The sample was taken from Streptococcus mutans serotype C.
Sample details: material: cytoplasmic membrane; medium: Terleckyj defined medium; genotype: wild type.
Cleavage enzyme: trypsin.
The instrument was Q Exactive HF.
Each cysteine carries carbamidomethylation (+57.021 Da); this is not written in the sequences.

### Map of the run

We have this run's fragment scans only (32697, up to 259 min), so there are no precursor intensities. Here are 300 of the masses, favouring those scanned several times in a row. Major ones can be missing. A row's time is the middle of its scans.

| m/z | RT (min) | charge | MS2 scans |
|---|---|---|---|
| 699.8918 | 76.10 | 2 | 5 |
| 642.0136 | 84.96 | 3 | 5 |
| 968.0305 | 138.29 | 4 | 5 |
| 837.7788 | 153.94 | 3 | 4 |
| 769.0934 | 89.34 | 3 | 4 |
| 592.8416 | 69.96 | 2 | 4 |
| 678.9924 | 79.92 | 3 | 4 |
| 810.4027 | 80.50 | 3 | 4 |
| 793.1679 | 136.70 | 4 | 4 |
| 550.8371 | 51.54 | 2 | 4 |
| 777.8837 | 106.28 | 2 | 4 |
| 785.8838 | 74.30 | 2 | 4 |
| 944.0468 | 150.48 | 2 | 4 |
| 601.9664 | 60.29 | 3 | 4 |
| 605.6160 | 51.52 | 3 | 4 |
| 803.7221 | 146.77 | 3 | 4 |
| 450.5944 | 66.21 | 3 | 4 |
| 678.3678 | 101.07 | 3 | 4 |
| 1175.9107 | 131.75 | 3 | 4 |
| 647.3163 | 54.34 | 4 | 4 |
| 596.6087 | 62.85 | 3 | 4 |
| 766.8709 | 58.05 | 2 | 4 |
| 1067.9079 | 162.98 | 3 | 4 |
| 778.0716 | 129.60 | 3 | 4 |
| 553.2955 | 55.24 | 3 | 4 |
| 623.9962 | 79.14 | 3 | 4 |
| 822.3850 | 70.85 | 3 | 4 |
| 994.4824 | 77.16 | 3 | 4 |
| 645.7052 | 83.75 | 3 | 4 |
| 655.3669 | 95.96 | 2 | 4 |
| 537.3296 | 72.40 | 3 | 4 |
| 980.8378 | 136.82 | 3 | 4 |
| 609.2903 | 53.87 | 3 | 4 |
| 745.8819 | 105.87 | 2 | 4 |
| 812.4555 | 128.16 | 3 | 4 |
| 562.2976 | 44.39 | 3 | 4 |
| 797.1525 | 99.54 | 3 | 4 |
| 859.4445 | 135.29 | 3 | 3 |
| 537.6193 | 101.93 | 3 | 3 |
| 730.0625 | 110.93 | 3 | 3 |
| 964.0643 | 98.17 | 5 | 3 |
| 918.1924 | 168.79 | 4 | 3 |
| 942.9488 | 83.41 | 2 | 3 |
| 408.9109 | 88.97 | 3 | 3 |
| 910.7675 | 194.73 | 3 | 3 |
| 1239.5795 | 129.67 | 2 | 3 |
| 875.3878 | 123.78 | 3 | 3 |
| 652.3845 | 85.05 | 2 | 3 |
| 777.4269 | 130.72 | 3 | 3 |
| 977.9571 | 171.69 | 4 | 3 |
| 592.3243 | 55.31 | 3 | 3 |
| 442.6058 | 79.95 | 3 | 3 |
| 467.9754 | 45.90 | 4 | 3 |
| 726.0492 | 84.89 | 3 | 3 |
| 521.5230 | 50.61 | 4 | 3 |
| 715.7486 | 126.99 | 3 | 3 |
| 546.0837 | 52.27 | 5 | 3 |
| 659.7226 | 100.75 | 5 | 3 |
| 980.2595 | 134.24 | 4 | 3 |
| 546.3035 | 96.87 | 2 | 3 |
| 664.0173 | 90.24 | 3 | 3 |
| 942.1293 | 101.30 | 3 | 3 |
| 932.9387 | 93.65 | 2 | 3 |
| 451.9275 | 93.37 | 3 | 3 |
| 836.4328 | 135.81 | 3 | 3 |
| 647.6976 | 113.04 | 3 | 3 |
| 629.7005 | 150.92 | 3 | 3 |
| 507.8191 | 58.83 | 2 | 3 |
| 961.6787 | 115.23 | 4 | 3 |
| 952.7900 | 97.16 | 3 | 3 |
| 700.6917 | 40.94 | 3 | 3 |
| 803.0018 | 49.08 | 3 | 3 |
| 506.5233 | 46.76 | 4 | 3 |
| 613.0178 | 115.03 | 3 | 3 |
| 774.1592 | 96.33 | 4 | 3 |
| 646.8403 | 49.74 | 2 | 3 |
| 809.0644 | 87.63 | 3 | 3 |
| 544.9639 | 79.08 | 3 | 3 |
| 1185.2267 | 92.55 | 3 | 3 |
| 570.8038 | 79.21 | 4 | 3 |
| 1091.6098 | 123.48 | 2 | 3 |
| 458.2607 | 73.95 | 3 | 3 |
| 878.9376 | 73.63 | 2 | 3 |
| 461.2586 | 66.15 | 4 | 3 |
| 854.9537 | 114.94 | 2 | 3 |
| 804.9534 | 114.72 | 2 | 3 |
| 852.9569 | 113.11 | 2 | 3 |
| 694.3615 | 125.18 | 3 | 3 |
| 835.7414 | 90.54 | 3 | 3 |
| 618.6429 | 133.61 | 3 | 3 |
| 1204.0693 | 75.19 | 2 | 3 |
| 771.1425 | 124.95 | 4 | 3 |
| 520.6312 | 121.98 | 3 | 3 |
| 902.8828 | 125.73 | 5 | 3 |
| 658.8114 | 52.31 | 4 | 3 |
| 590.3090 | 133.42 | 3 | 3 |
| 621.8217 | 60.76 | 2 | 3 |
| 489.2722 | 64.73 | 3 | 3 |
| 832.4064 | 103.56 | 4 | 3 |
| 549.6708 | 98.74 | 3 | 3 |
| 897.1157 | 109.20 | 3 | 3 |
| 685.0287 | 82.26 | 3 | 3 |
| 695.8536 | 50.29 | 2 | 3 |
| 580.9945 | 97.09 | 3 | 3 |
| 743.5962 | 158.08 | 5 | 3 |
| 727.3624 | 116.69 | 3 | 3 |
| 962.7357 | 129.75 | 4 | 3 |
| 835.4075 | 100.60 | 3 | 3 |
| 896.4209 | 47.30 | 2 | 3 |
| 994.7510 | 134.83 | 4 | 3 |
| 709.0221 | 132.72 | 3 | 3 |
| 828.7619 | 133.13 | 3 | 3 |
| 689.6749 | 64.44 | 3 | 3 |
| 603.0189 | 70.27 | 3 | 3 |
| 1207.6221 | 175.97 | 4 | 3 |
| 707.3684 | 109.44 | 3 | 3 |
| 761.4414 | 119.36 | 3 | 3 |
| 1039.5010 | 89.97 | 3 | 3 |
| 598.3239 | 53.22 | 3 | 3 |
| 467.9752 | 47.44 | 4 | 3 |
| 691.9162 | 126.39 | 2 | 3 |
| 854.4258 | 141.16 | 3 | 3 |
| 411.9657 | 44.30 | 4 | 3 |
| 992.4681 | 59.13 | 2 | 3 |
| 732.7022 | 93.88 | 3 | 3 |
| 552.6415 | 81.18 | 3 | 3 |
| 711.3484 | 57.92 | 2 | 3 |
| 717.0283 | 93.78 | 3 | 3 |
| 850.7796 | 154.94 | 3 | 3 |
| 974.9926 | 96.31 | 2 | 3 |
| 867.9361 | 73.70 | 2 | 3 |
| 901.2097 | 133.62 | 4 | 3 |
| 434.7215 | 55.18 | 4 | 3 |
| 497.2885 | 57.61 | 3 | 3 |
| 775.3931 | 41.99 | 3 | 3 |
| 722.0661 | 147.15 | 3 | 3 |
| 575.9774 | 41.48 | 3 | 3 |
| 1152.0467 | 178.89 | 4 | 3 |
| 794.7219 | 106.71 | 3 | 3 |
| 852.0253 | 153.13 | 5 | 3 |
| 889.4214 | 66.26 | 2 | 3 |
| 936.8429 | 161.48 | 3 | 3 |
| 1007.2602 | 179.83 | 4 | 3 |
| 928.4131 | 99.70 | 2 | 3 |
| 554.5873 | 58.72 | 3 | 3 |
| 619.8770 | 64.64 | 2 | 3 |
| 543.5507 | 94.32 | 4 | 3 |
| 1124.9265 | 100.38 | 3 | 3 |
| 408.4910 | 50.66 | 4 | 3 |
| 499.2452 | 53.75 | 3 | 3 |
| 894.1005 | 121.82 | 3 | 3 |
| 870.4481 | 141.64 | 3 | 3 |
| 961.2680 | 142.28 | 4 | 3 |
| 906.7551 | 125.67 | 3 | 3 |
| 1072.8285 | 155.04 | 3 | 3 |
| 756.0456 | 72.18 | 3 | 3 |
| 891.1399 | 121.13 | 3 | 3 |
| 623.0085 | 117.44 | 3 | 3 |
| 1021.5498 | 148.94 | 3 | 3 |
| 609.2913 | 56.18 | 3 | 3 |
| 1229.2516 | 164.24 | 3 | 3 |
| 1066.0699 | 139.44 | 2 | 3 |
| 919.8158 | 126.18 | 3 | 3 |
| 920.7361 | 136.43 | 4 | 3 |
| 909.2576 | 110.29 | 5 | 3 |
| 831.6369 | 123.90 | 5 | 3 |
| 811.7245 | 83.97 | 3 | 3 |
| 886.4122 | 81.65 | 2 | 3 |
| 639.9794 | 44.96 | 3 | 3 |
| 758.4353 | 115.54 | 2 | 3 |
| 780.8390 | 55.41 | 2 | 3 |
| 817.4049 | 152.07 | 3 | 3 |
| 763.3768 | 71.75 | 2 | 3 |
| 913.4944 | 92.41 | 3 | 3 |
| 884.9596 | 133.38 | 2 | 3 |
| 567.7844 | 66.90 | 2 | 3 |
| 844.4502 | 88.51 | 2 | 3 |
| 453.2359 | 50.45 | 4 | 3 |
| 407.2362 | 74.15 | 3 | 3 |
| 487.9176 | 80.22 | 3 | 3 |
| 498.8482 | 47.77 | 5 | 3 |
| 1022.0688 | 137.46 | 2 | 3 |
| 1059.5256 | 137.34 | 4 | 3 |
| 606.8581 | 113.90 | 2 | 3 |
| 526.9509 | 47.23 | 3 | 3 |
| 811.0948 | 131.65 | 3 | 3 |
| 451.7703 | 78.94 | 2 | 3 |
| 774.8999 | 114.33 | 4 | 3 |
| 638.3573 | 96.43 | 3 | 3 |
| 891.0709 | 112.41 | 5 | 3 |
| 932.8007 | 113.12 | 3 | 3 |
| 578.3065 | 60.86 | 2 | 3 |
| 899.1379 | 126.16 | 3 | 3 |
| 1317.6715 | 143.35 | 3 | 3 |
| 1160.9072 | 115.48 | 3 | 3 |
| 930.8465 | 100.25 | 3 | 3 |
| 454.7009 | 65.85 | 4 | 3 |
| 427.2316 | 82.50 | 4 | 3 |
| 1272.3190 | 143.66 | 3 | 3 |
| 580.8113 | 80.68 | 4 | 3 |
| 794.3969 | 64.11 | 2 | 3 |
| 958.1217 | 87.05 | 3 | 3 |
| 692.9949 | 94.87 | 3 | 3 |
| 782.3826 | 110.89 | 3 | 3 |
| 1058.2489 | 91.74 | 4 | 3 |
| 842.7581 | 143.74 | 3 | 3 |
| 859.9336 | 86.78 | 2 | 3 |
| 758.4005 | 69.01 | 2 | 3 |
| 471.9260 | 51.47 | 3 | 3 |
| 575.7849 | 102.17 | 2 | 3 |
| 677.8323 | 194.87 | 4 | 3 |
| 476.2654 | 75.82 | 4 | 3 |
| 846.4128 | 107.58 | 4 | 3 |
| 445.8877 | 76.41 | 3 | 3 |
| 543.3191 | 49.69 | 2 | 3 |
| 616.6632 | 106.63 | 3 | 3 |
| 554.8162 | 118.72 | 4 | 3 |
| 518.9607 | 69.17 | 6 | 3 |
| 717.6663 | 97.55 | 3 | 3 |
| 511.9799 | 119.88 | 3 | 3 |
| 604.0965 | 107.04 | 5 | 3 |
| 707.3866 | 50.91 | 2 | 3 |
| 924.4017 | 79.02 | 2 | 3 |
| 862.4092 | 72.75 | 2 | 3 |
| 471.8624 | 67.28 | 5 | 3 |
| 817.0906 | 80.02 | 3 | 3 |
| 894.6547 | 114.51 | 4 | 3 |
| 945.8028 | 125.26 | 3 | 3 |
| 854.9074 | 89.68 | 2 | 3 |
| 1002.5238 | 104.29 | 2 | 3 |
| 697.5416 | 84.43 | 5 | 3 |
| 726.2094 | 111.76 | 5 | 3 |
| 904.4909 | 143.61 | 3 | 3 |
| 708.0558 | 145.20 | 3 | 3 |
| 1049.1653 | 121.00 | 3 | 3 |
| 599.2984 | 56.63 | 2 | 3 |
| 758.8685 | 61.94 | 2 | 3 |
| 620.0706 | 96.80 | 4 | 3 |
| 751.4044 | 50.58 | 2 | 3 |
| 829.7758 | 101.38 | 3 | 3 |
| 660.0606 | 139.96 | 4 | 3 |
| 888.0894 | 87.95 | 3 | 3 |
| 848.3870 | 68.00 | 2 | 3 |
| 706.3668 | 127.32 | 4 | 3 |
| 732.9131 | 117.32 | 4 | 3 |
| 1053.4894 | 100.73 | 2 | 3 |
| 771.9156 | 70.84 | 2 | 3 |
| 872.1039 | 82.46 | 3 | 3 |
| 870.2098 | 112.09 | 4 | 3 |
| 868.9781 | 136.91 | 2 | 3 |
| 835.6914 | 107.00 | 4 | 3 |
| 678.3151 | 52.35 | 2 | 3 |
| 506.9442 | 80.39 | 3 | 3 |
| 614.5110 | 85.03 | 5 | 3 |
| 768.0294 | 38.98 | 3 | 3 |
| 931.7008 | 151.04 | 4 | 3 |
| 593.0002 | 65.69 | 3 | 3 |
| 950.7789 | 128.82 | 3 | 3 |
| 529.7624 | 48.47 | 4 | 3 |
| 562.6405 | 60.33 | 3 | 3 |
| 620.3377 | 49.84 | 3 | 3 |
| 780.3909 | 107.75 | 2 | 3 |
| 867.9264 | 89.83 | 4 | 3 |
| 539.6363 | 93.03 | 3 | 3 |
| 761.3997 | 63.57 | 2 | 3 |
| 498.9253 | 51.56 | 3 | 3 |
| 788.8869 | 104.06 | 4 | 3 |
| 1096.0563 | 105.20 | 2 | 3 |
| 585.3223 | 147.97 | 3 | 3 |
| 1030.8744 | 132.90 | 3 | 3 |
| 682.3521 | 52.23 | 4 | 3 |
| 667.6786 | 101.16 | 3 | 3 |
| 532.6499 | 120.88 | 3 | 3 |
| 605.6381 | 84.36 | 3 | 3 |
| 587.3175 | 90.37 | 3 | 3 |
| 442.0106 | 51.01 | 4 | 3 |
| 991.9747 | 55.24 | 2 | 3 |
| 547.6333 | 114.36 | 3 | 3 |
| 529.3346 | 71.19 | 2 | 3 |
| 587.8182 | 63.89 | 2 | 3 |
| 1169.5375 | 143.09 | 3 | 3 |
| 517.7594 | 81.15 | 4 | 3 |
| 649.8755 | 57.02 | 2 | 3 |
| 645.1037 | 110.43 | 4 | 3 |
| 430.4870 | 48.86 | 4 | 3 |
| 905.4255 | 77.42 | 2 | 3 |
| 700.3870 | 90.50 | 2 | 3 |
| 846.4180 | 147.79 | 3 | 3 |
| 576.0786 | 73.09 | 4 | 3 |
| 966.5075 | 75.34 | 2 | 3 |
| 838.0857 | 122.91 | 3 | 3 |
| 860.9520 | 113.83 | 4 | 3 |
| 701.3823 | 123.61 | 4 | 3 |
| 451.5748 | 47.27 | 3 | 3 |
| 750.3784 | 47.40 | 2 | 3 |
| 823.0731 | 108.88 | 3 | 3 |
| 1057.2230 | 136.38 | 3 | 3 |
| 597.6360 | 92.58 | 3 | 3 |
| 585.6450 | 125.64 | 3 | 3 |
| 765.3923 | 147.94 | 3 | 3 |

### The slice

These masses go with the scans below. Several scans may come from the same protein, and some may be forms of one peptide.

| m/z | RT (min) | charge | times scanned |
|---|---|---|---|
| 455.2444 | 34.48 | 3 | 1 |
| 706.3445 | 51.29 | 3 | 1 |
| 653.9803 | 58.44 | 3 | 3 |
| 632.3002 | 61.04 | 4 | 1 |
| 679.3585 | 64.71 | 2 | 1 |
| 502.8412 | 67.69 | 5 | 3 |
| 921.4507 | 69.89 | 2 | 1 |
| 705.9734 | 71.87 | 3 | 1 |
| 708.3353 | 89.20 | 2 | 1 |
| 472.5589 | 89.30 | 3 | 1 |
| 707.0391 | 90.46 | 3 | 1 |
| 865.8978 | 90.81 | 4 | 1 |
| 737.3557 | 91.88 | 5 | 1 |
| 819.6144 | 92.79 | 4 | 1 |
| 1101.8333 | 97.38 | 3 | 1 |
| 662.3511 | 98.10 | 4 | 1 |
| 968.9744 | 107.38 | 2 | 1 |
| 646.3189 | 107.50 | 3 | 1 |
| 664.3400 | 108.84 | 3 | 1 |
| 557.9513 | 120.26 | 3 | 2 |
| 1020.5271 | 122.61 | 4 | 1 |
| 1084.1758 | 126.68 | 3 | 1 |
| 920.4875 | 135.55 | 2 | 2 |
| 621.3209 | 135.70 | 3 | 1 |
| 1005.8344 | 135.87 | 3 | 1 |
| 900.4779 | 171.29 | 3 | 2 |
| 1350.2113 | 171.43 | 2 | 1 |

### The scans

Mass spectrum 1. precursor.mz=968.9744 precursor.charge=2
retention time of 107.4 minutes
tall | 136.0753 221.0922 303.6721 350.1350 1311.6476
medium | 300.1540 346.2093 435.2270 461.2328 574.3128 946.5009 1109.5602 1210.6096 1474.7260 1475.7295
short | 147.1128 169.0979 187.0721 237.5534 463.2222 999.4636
Proposed peptide: YGEIYTTYQMILDGAAK, 99%
Source protein: Lipid II isoglutaminyl synthase (glutamine-hydrolyzing) subunit MurT (murT, A0AAX1K405)
Peak annotations: Imm-Y at 136.08 | y1 at 147.11 | int(GE) at 187.07 | b2 at 221.09 | int(GEI) at 300.15 | y4 at 346.21 | b3 at 350.14 | a4 at 435.23 | y5 at 461.23 | b4 at 463.22 | y6 at 574.31 | y9 at 946.50 | y10 at 1109.56 | y11 at 1210.61 | y12 at 1311.65 | y13 at 1474.73 | y13 isotope at 1475.73

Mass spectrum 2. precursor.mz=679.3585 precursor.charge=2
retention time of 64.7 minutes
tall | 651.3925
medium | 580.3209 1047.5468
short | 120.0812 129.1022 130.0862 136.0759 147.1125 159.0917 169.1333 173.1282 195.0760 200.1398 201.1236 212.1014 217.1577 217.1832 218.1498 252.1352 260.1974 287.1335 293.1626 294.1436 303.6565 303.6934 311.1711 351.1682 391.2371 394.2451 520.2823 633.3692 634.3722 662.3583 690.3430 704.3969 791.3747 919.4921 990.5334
Proposed peptide: NPVGASQALEMIK, 99%
Source protein: Lipid II isoglutaminyl synthase (glutamine-hydrolyzing) subunit MurT (murT, A0AAX1K405)
Peak annotations: y1-H2O at 129.10 | y1-NH3 at 130.09 | y1 at 147.11 | b2-NH3 at 195.08 | b2 at 212.10 | y2 at 260.20 | int(ASQ) at 287.13 | b3-H2O at 293.16 | b3-NH3 at 294.14 | b3 at 311.17 | b4-NH3 at 351.17 | y3 at 391.24 | y4 at 520.28 | y5 at 633.37 | y6 at 704.40 | y8 at 919.49 | y9 at 990.53 | y10 at 1047.55

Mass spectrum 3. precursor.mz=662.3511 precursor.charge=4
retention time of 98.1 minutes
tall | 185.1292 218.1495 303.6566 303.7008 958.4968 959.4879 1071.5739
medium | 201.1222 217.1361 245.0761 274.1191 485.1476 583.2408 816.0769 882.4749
Proposed peptide: ALQEDEVVKAALGNHIYTSFLEAK, 60%
Source protein: Glutamine synthetase (glnA, Q8DVU9), if the peptide is right
Peak annotations: b2 at 185.13 | y2-NH3 at 201.12 | y2 at 218.15 | int(ED) at 245.08 | y8 at 958.50 | y9 at 1071.57

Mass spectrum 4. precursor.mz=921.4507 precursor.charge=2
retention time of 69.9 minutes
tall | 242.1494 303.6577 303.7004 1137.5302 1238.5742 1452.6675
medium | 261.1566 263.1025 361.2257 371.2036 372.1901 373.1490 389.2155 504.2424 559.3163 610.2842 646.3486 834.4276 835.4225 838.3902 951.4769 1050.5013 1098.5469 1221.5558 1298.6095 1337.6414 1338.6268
Proposed peptide: ISNTQAEFIIDGQDYK, 90%
Source protein: Lipid II isoglutaminyl synthase (glutamine-hydrolyzing) subunit MurT (murT, A0AAX1K405)
Peak annotations: y5 at 610.28 | y7 at 838.39 | y8 at 951.48 | y9 at 1098.55 | y11 at 1298.61
Likely also present: AGIFDVTSESTSSGLQNK, charge 2, m/z 920.95; its peaks: b3 at 242.15 | y2 at 261.16 | b4 at 389.22 | b5 at 504.24 | y5 at 559.32 | y6 at 646.35 | y8 at 834.43 | y10 at 1050.50 | y11 at 1137.53

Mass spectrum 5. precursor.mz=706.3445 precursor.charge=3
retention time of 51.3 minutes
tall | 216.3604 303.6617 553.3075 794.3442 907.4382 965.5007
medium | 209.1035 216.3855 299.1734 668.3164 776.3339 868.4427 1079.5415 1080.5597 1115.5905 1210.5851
Proposed peptide: HAYSYTAIMNPTVN[Deamidated]SYKR, 90%
Source protein: Glutamine synthetase (glnA, Q8DVU9)
Peak annotations: b2 at 209.10 | y4 at 553.31 | b7-H2O at 776.33 | b7 at 794.34 | y7 at 868.44 | b8 at 907.44 | y8 at 965.50 | y9 at 1079.54 | y10 at 1210.59

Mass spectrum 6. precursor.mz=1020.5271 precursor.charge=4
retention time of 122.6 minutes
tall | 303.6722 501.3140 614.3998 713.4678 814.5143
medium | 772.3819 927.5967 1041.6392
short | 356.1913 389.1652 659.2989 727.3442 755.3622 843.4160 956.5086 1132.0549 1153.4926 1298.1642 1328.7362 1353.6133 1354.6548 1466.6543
Proposed peptide: VSSDVGNIAIQNSSLSNIDVVDHTGDISAENLTVLNLVR, 90%
Source protein: a variant or close relative of DUF4097 family beta strand repeat protein (IGS65_000250, A0AAX1K2D8)
Peak annotations: int(IQN) at 356.19 | b4 at 389.17 | y4 at 501.31 | y5 at 614.40 | b7 at 659.30 | y6 at 713.47 | b8-NH3 at 755.36 | b8 at 772.38 | y7 at 814.51 | b9 at 843.42 | y8 at 927.60 | b10 at 956.51 | y9 at 1041.64 | y12 at 1328.74 | b14-H2O at 1354.65

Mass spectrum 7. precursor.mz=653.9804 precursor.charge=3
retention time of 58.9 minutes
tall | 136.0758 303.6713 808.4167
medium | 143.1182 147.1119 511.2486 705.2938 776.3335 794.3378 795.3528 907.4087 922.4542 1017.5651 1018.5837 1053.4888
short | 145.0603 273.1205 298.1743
Compared with scan 5, the neutral mass is about 157.09 Da lighter. Shared peaks include scan 5's b7. Moved by the same mass: that scan's y8 to 808.42 (y7 here), y9 to 922.45 (y8 here), y10 to 1053.49 (y9 here).
Proposed peptide: HAYSYTAIMNPTVNSYK, 90%
Source protein: Glutamine synthetase (glnA, Q8DVU9)
Peak annotations: Imm-Y at 136.08 | y1 at 147.11 | int(PTV) at 298.17 | y4 at 511.25 | b6-H2O at 705.29 | b7-H2O at 776.33 | b7 at 794.34 | y7 at 808.42 | b16++ at 907.41 | y8 at 922.45 | y9 at 1053.49

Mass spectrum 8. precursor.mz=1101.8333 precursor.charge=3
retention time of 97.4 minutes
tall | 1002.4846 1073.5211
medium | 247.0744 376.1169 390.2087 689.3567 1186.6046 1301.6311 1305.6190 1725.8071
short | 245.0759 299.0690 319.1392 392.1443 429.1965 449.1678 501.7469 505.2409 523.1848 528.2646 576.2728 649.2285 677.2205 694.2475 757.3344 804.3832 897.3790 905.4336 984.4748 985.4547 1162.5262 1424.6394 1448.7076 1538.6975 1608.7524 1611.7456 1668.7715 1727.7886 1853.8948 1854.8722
Proposed peptide: MDEFGNPTTEVNDKGGYFDLAPTDLADNTR, 99%
Source protein: Glutamine synthetase (glnA, Q8DVU9)
Peak annotations: int(DE) at 245.08 | b2 at 247.07 | int(FGN) at 319.14 | b3 at 376.12 | y3 at 390.21 | int(DEF) at 392.14 | int(PTTE) at 429.20 | int(DEFG) at 449.17 | y9++ at 501.75 | y4 at 505.24 | b4 at 523.18 | int(PTTEV) at 528.26 | y5 at 576.27 | b6-NH3 at 677.22 | y6 at 689.36 | b6 at 694.25 | y7 at 804.38 | y8 at 905.43 | y9-H2O at 984.47 | y9-NH3 at 985.45 | y9 at 1002.48 | y10 at 1073.52 | y11 at 1186.60 | y12 at 1301.63 | y24++ at 1305.62 | y13 at 1448.71 | y15 at 1668.77 | y16 at 1725.81 | y17 at 1853.89

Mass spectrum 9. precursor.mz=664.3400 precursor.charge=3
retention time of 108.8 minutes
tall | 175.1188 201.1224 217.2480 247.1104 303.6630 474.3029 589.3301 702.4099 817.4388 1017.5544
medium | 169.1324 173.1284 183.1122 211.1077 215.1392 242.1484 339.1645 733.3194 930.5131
Proposed peptide: EVQFDNIQSLDLDLSVR, 99%
Source protein: DUF4097 family beta strand repeat protein (IGS65_000250, A0AAX1K2D8)
Peak annotations: y1 at 175.12 | a2 at 201.12 | b2-H2O at 211.11 | int(IQ) at 242.15 | b3-H2O at 339.16 | y4 at 474.30 | y5 at 589.33 | y6 at 702.41 | b6 at 733.32 | y7 at 817.44 | y9 at 1017.55

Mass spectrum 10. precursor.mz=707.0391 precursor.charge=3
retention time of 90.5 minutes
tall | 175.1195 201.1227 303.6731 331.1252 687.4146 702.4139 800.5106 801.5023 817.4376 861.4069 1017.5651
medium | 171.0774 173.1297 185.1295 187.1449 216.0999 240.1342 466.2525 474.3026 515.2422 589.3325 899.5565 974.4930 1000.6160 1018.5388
Against scan 9, the neutral mass is about 128.10 Da heavier. Shared peaks include scan 9's y1, y4, y5, y6, y7 and y9. Moved by the same mass: scan 9's b6 to 861.41 (b7 here).
Proposed peptide: KEVQFDNIQSLDLDLSVR, 90%
Source protein: DUF4097 family beta strand repeat protein (IGS65_000250, A0AAX1K2D8)
Peak annotations: y1 at 175.12 | b2-H2O at 240.13 | y4 at 474.30 | y5 at 589.33 | y6 at 702.41 | y7 at 817.44 | b7 at 861.41 | b8 at 974.49 | y9 at 1017.57
Likely also present: TNDIAGDGTTTATVLTQAIVR, charge 3, m/z 706.70; its peaks: b2 at 216.10 | b3 at 331.13 | b5 at 515.24 | y6 at 687.41 | y9 at 1000.62

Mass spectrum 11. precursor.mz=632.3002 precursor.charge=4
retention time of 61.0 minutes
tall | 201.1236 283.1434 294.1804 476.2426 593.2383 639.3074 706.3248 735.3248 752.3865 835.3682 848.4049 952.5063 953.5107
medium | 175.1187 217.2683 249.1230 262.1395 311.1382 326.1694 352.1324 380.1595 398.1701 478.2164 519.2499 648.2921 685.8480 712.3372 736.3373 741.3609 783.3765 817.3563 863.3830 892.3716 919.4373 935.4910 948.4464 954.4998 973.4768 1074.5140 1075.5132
Proposed peptide: M[Oxidation]GFEVEASHHEVAIGQHEIDFK, 60%
Source protein: Glutamine synthetase (glnA, Q8DVU9), if the peptide is right
Peak annotations: y2 at 294.18 | y5++ at 326.17 | b3 at 352.13 | y8 at 973.48
Likely also present: FYSLLYSNQK, charge 2, m/z 631.82; its peaks: b2 at 311.14 | b3 at 398.17 | y4 at 476.24 | y5 at 639.31 | y8 at 952.51

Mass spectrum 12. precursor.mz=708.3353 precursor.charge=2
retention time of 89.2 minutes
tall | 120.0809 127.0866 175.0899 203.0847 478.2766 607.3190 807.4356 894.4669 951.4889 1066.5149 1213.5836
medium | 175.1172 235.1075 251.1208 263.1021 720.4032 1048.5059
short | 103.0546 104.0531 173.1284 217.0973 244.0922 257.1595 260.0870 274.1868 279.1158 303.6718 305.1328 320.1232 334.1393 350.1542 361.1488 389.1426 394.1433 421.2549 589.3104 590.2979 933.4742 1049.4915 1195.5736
Proposed peptide: AMFDGSSIEGFVR, 99%
Source protein: Glutamine synthetase (glnA, Q8DVU9)
Peak annotations: Imm-M at 104.05 | Imm-F at 120.08 | a2 at 175.09 | y1 at 175.12 | b2 at 203.08 | int(FD-CO) at 235.11 | int(MF-CO) at 251.12 | y2-NH3 at 257.16 | int(DGS) at 260.09 | int(FD) at 263.10 | y2 at 274.19 | int(MF) at 279.12 | int(FDG) at 320.12 | int(EGF) at 334.14 | b3 at 350.15 | int(MFD) at 394.14 | y3 at 421.25 | y4 at 478.28 | y5-H2O at 589.31 | y5-NH3 at 590.30 | y5 at 607.32 | y6 at 720.40 | y7 at 807.44 | y8 at 894.47 | y9-H2O at 933.47 | y9 at 951.49 | y10-H2O at 1048.51 | y10-NH3 at 1049.49 | y10 at 1066.51 | y11-H2O at 1195.57 | y11 at 1213.58

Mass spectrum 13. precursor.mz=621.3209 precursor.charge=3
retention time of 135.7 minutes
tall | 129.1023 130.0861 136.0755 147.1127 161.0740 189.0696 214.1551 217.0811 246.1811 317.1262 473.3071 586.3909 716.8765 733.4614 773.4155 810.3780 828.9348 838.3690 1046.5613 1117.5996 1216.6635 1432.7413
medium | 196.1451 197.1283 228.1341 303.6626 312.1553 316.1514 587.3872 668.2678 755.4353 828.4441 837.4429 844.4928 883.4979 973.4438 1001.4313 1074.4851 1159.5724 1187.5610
Proposed peptide: GMQLSEVAYQFLGGLVK with a sodium ion in place of a proton (+21.982 Da); the site is not settled, 90%
Source protein: Glutamine synthetase (glnA, Q8DVU9)
Peak annotations: y1-H2O at 129.10 | y1-NH3 at 130.09 | Imm-Y at 136.08 | y1 at 147.11 | a2 at 161.07 | b2 at 189.07 | int(LGG) at 228.13 | y2 at 246.18 | b3 at 317.13 | y5 at 473.31 | y6 at 586.39 | b6 at 668.27 | y13++ at 716.88 | y7 at 733.46 | y14++ at 773.42 | a8 at 810.38 | y15-H2O++ at 828.44 | y15-NH3++ at 828.93 | y15++ at 837.44 | b8 at 838.37 | y8-NH3 at 844.49 | a9 at 973.44 | b9 at 1001.43 | y13 at 1432.74

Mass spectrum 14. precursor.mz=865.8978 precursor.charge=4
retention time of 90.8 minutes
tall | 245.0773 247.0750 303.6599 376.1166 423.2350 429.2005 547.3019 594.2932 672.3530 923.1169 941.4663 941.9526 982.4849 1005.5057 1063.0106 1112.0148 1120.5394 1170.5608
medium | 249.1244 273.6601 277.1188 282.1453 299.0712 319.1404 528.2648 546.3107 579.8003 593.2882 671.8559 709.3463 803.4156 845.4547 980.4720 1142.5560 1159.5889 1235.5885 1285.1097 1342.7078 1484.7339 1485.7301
Proposed peptide: MDEFGNPTTEVN[Deamidated]DKGGYFDLAPTDLADNTRR, 80%; else MDEFGNPTTEVNDKGGYFDLAPTDLADNTRR at M+1, 5%
Source protein: Glutamine synthetase (glnA, Q8DVU9)
Peak annotations for the leading candidate: int(DE) at 245.08 | b2 at 247.08 | int(EF-CO) at 249.12 | y4++ at 273.66 | int(EF) at 277.12 | int(FGN) at 319.14 | b3 at 376.12 | y7++ at 423.24 | int(PTTE) at 429.20 | int(PTTEV) at 528.26 | y4 at 546.31 | y10++ at 579.80 | y12++ at 671.86 | y12++ isotope at 672.35 | y7 at 845.45 | y25+++ at 923.12 | y17++ at 941.47 | y18++ at 1005.51 | y19++ at 1063.01 | y20-NH3++ at 1112.01 | y20++ at 1120.54 | y23++ at 1285.11 | y12 at 1342.71

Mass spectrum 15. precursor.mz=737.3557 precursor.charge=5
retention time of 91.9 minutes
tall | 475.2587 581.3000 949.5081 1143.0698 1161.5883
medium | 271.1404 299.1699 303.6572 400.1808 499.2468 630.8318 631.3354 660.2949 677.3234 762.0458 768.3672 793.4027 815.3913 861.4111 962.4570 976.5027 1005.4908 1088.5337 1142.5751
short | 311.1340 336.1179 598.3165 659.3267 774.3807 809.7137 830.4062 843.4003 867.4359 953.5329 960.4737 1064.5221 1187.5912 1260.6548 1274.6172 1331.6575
Proposed peptide: LNTYANLGDYICPNCGFHRPHLDYSLTQLTK at M+1, 45%; else LNTYANLGDYICPN[Deamidated]CGFHRPHLDYSLTQLTK, 15%
Source protein: Lipid II isoglutaminyl synthase (glutamine-hydrolyzing) subunit MurT (murT, A0AAX1K405), if the peptide is right
Peak annotations for the leading candidate: b6-NH3 at 660.29 | b6 at 677.32 | y19+++ at 762.05 | y20+++ at 815.39 | b8-NH3 at 830.41 | y8 at 953.53 | b9 at 962.46 | y19++ at 1142.58 | y19++ isotope at 1143.07

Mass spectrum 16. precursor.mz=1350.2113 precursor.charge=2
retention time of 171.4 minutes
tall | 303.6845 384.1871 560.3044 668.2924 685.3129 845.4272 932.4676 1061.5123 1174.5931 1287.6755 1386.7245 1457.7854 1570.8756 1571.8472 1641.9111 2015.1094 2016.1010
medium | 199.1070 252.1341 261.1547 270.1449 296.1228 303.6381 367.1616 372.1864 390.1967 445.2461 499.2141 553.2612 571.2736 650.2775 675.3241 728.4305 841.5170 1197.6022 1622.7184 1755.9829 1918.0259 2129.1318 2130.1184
Proposed peptide: SVDPTANPYLALAVLLESGLDGIENK, 99%
Source protein: Glutamine synthetase (glnA, Q8DVU9)
Peak annotations: int(PT) at 199.11 | int(PTA-H2O) at 252.13 | y2 at 261.15 | int(PTA) at 270.14 | y3-H2O at 372.19 | int(PTAN) at 384.19 | y3 at 390.20 | int(PYLA) at 445.25 | b6-H2O at 553.26 | y5 at 560.30 | b6 at 571.27 | b7-NH3 at 668.29 | y6 at 675.32 | b7 at 685.31 | y8 at 845.43 | y9 at 932.47 | y10 at 1061.51 | y11 at 1174.59 | y12 at 1287.68 | y13 at 1386.72 | y14 at 1457.79 | y15 at 1570.88 | y16 at 1641.91 | y18 at 1918.03 | y19 at 2015.11 | y19 isotope at 2016.10 | y20 at 2129.13 | y20 isotope at 2130.12

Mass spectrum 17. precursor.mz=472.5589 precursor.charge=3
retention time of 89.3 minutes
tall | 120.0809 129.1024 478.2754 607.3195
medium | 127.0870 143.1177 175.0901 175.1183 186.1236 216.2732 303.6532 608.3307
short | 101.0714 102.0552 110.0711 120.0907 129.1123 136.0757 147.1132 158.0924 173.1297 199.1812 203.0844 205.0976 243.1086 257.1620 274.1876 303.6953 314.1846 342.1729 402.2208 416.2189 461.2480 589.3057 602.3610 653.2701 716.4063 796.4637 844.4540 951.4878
The same neutral mass as scan 12, at another charge and at about the same time. The peaks in common include that scan's b2, y1, y2, y4, y5 and y9.
Proposed peptide: AMFDGSSIEGFVR, 99%
Source protein: Glutamine synthetase (glnA, Q8DVU9)
Peak annotations: Imm-E at 102.06 | Imm-F at 120.08 | Imm-R at 129.11 | y1-NH3 at 158.09 | a2 at 175.09 | y1 at 175.12 | b2 at 203.08 | int(GF) at 205.10 | y2-NH3 at 257.16 | y2 at 274.19 | y4-NH3 at 461.25 | y4 at 478.28 | y5-H2O at 589.31 | y5 at 607.32 | y9 at 951.49

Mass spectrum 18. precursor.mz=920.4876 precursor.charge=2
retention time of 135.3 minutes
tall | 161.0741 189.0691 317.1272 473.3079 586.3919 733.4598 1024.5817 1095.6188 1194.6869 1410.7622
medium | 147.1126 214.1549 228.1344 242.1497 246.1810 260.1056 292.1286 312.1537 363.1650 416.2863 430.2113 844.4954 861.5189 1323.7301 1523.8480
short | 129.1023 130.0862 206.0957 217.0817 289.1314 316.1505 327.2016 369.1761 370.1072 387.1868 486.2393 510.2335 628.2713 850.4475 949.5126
Against scan 13, this peptide measures about 21.98 Da lighter. Recurring here: scan 13's b2, b3, y1, y2, y5, y6 and y7. Moved by the same mass: that scan's y13 to 1410.76.
Proposed peptide: GMQLSEVAYQFLGGLVK, 99%
Source protein: Glutamine synthetase (glnA, Q8DVU9)
Peak annotations: y1-H2O at 129.10 | y1-NH3 at 130.09 | y1 at 147.11 | a2 at 161.07 | b2 at 189.07 | int(QL-CO) at 214.15 | int(SE) at 217.08 | int(LGG) at 228.13 | int(QL) at 242.15 | y2 at 246.18 | int(MQ) at 260.11 | a3 at 289.13 | int(YQ) at 292.13 | int(SEV) at 316.15 | b3 at 317.13 | int(GGLV) at 327.20 | int(AYQ) at 363.17 | int(SEVA) at 387.19 | y4 at 416.29 | b4 at 430.21 | y5 at 473.31 | int(AYQF) at 510.23 | y6 at 586.39 | b6-H2O at 628.27 | y7 at 733.46 | y8-NH3 at 844.50 | y8 at 861.52 | y9 at 1024.58 | y10 at 1095.62 | y11 at 1194.69 | y12 at 1323.73 | y13 at 1410.76 | y14 at 1523.85

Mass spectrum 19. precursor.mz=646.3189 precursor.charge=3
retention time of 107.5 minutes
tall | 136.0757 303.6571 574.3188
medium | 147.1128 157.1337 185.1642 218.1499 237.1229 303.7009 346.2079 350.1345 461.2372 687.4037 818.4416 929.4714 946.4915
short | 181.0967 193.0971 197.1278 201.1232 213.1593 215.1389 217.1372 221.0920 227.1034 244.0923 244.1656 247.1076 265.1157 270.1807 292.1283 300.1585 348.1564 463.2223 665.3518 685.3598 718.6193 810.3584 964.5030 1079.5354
Same neutral mass as scan 1, in a different charge state and at about the same time. Shared peaks include that scan's b2, b3, b4, y1, y4, y5 and y6.
Proposed peptide: YGEIYTTYQMILDGAAK, 99%
Source protein: Lipid II isoglutaminyl synthase (glutamine-hydrolyzing) subunit MurT (murT, A0AAX1K405)
Peak annotations: Imm-Y at 136.08 | y1 at 147.11 | a2 at 193.10 | y2-NH3 at 201.12 | y2 at 218.15 | b2 at 221.09 | int(YT-CO) at 237.12 | int(DGA) at 244.09 | int(YT-H2O) at 247.11 | int(YT) at 265.12 | int(YQ) at 292.13 | y4 at 346.21 | b3 at 350.13 | y5 at 461.24 | b4 at 463.22 | y6 at 574.32 | y7 at 687.40 | y8 at 818.44 | y9-NH3 at 929.47

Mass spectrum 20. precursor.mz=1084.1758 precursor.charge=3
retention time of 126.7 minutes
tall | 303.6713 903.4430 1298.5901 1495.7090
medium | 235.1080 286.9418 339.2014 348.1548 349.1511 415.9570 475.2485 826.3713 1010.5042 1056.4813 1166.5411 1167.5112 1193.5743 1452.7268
Proposed peptide: SFNLGPEPEFFLFKMDEFGNPTTEVNDK at M+1, 55%
Source protein: Glutamine synthetase (glnA, Q8DVU9), if the peptide is right
Peak annotations: b2 at 235.11 | b3 at 349.15 | y4 at 475.25 | y8 at 903.44 | y10-H2O at 1056.48

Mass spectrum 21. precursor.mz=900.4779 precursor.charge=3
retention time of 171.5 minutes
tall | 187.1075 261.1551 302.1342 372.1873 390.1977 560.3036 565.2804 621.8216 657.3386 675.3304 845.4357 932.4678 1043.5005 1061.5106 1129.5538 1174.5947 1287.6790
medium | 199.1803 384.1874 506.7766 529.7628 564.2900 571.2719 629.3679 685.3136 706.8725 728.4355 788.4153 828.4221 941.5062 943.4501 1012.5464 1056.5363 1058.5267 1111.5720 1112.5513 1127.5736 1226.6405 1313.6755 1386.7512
Same neutral mass as scan 16, at another charge and at about the same time. Recurring here: that scan's y5, y6, y8, y9, y10, y11, y12 and y13.
Proposed peptide: SVDPTANPYLALAVLLESGLDGIENK, 99%
Source protein: Glutamine synthetase (glnA, Q8DVU9)
Peak annotations: b2 at 187.11 | y2 at 261.16 | b3 at 302.13 | y3-H2O at 372.19 | int(PTAN) at 384.19 | y3 at 390.20 | y5 at 560.30 | b6 at 571.27 | int(PYLALA) at 629.37 | y6 at 675.33 | b7 at 685.31 | y7 at 788.42 | y8 at 845.44 | y9 at 932.47 | y10-H2O at 1043.50 | y10 at 1061.51 | b11 at 1129.55 | y11 at 1174.59 | y12 at 1287.68 | b13 at 1313.68 | y13 at 1386.75

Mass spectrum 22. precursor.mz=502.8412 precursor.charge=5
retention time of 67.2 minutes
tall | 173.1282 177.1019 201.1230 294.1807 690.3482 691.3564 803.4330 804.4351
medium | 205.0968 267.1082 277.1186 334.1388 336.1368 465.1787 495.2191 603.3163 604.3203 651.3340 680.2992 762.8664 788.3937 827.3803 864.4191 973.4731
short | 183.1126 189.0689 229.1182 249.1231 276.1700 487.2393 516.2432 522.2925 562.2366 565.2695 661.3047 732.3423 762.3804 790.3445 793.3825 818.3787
Proposed peptide: MGFEVEASHHEVAIGQHEIDFK, 90%
Source protein: Glutamine synthetase (glnA, Q8DVU9)
Peak annotations: b2 at 189.07 | y2-H2O at 276.17 | y2 at 294.18 | int(GFE) at 334.14 | b3 at 336.14 | b4 at 465.18 | y8++ at 487.24 | int(HEID) at 495.22 | y4 at 522.29 | y5 at 651.33 | y6 at 788.39 | y8 at 973.47

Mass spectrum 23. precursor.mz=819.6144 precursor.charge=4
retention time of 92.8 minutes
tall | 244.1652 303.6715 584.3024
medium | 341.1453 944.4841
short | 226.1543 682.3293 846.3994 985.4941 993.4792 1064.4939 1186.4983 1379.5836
Proposed peptide: FGINGSGMHCNMSLFGSDGKNAFFDPQDPK, 60%
Source protein: Glutamine synthetase (glnA, Q8DVU9), if the peptide is right
Peak annotations: y2-H2O at 226.15 | y2 at 244.17 | int(DPQ) at 341.15 | y5 at 584.30 | y12++ at 682.33 | y7 at 846.40 | y8 at 993.48 | y9 at 1064.49

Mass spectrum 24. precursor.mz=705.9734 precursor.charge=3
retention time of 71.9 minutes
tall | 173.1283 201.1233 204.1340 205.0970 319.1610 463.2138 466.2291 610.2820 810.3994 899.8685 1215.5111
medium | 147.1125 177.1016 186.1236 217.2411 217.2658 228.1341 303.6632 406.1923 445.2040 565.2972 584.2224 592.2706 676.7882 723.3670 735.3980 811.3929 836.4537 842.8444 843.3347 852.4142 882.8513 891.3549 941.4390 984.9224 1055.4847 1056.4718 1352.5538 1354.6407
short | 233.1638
Proposed peptide: FGINGSGMHCNMSLFGSDGK, 99%
Source protein: Glutamine synthetase (glnA, Q8DVU9)
Peak annotations: y1 at 147.11 | int(SL-CO) at 173.13 | a2 at 177.10 | y2-H2O at 186.12 | int(SL) at 201.12 | y2 at 204.13 | b2 at 205.10 | int(IN) at 228.13 | y3 at 319.16 | y4 at 406.19 | y5-H2O at 445.20 | y5 at 463.21 | y6-H2O at 592.27 | y6 at 610.28 | y12++ at 676.79 | y7 at 723.37 | y8 at 810.40 | y16++ at 842.84 | y17-NH3++ at 891.35 | y17++ at 899.87 | y9 at 941.44 | y19++ at 984.92 | y10 at 1055.48 | y11 at 1215.51

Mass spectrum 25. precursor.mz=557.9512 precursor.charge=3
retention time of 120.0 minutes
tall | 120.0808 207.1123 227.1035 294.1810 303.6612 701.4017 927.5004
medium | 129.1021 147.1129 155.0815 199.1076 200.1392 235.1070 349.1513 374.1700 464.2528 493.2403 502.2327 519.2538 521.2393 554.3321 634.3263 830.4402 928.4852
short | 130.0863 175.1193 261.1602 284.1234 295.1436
Proposed peptide: SFNLGPEPEFFLFK, 99%
Source protein: Glutamine synthetase (glnA, Q8DVU9)
Peak annotations: Imm-F at 120.08 | y1-H2O at 129.10 | y1-NH3 at 130.09 | y1 at 147.11 | int(GP) at 155.08 | int(PE-CO) at 199.11 | a2 at 207.11 | int(PE) at 227.10 | b2 at 235.11 | int(FL) at 261.16 | int(GPE) at 284.12 | y2 at 294.18 | int(FF) at 295.14 | b3 at 349.15 | int(PEF) at 374.17 | y7++ at 464.25 | b5-NH3 at 502.23 | b5 at 519.25 | int(PEFF) at 521.24 | y4 at 554.33 | int(PEFFL) at 634.33 | y5 at 701.40 | y6 at 830.44 | y7 at 927.50

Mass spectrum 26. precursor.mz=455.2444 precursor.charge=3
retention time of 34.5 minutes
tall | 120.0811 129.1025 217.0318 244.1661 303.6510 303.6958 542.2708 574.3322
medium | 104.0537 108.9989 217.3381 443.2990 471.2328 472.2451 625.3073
Proposed peptide: HGLYATFMAKPK, 90%
Source protein: Glutamine synthetase (glnA, Q8DVU9)
Peak annotations: Imm-M at 104.05 | Imm-F at 120.08 | y1-H2O at 129.10 | y2 at 244.17 | y4 at 443.30 | b4 at 471.23 | b5 at 542.27 | y5 at 574.33 | b6-H2O at 625.31

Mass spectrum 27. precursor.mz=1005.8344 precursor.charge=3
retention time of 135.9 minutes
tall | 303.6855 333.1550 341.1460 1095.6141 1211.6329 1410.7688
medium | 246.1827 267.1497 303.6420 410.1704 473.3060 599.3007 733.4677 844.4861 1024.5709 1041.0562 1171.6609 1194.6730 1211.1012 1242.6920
Relative to scan 18, the neutral mass is about 1175.52 Da heavier. The peaks in common include scan 18's y2, y5, y7, y9, y10, y11 and y13.
Proposed peptide: NAFFDPQDPKGM[Oxidation]QLSEVAYQFLGGLVK, 90%
Source protein: Glutamine synthetase (glnA, Q8DVU9)
Peak annotations: y2 at 246.18 | b3 at 333.16 | int(DPQ) at 341.15 | int(FFD) at 410.17 | y5 at 473.31 | y7 at 733.47 | y8-NH3 at 844.49 | y9 at 1024.57 | y19++ at 1041.06 | y10 at 1095.61 | y11 at 1194.67 | y13 at 1410.77

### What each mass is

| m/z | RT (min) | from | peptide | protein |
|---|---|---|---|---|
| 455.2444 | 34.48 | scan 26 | HGLYATFMAKPK | glnA |
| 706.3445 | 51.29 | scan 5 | HAYSYTAIMNPTVN[Deamidated]SYKR | glnA |
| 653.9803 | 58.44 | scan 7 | HAYSYTAIMNPTVNSYK | glnA |
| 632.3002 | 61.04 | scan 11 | M[Oxidation]GFEVEASHHEVAIGQHEIDFK (uncertain) | glnA, if the peptide is right |
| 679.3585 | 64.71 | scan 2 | NPVGASQALEMIK | murT |
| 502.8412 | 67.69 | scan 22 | MGFEVEASHHEVAIGQHEIDFK | glnA |
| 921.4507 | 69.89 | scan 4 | ISNTQAEFIIDGQDYK | murT |
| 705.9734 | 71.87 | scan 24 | FGINGSGMHCNMSLFGSDGK | glnA |
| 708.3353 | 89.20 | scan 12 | AMFDGSSIEGFVR | glnA |
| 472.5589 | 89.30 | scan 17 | AMFDGSSIEGFVR | glnA |
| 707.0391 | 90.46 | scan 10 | KEVQFDNIQSLDLDLSVR | DUF4097 family beta strand repeat protein (A0AAX1K2D8) |
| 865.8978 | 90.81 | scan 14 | MDEFGNPTTEVN[Deamidated]DKGGYFDLAPTDLADNTRR (uncertain) | glnA |
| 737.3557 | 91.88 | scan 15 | LNTYANLGDYICPNCGFHRPHLDYSLTQLTK at M+1 (only a guess) | murT, if the peptide is right |
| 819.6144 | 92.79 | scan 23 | FGINGSGMHCNMSLFGSDGKNAFFDPQDPK (uncertain) | glnA, if the peptide is right |
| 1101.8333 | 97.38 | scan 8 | MDEFGNPTTEVNDKGGYFDLAPTDLADNTR | glnA |
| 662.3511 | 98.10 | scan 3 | ALQEDEVVKAALGNHIYTSFLEAK (uncertain) | glnA, if the peptide is right |
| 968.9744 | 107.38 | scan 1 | YGEIYTTYQMILDGAAK | murT |
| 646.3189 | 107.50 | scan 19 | YGEIYTTYQMILDGAAK | murT |
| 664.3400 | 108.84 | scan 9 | EVQFDNIQSLDLDLSVR | DUF4097 family beta strand repeat protein (A0AAX1K2D8) |
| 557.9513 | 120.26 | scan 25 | SFNLGPEPEFFLFK | glnA |
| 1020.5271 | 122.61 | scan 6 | VSSDVGNIAIQNSSLSNIDVVDHTGDISAENLTVLNLVR | a variant or close relative of DUF4097 family beta strand repeat protein (A0AAX1K2D8) |
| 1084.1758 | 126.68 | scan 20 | SFNLGPEPEFFLFKMDEFGNPTTEVNDK at M+1 (uncertain) | glnA, if the peptide is right |
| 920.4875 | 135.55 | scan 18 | GMQLSEVAYQFLGGLVK | glnA |
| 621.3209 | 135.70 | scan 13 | GMQLSEVAYQFLGGLVK + a sodium ion in place of a proton (+21.982 Da) (site open) | glnA |
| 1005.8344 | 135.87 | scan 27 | NAFFDPQDPKGM[Oxidation]QLSEVAYQFLGGLVK | glnA |
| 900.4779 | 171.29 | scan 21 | SVDPTANPYLALAVLLESGLDGIENK | glnA |
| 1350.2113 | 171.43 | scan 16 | SVDPTANPYLALAVLLESGLDGIENK | glnA |

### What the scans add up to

- Scans 1, 2, 4 and 19: 3 peptides of Lipid II isoglutaminyl synthase (glutamine-hydrolyzing) subunit MurT (murT, A0AAX1K405). These scans cover residues 141-157, 247-262 and 322-334 of its 447 residues. Scan 15 may belong here too.
- Scans 5, 7, 8, 12, 13, 14, 16, 17, 18, 21, 22, 24, 25, 26 and 27: 12 peptides of Glutamine synthetase (glnA, Q8DVU9). These scans cover residues 51-63, 127-171, 180-201, 226-302 and 340-365 of its 448 residues. Scans 3, 11, 20 and 23 may belong here too.
- Scans 6, 9 and 10: 3 peptides of DUF4097 family beta strand repeat protein (IGS65_000250, A0AAX1K2D8) or of its close relatives.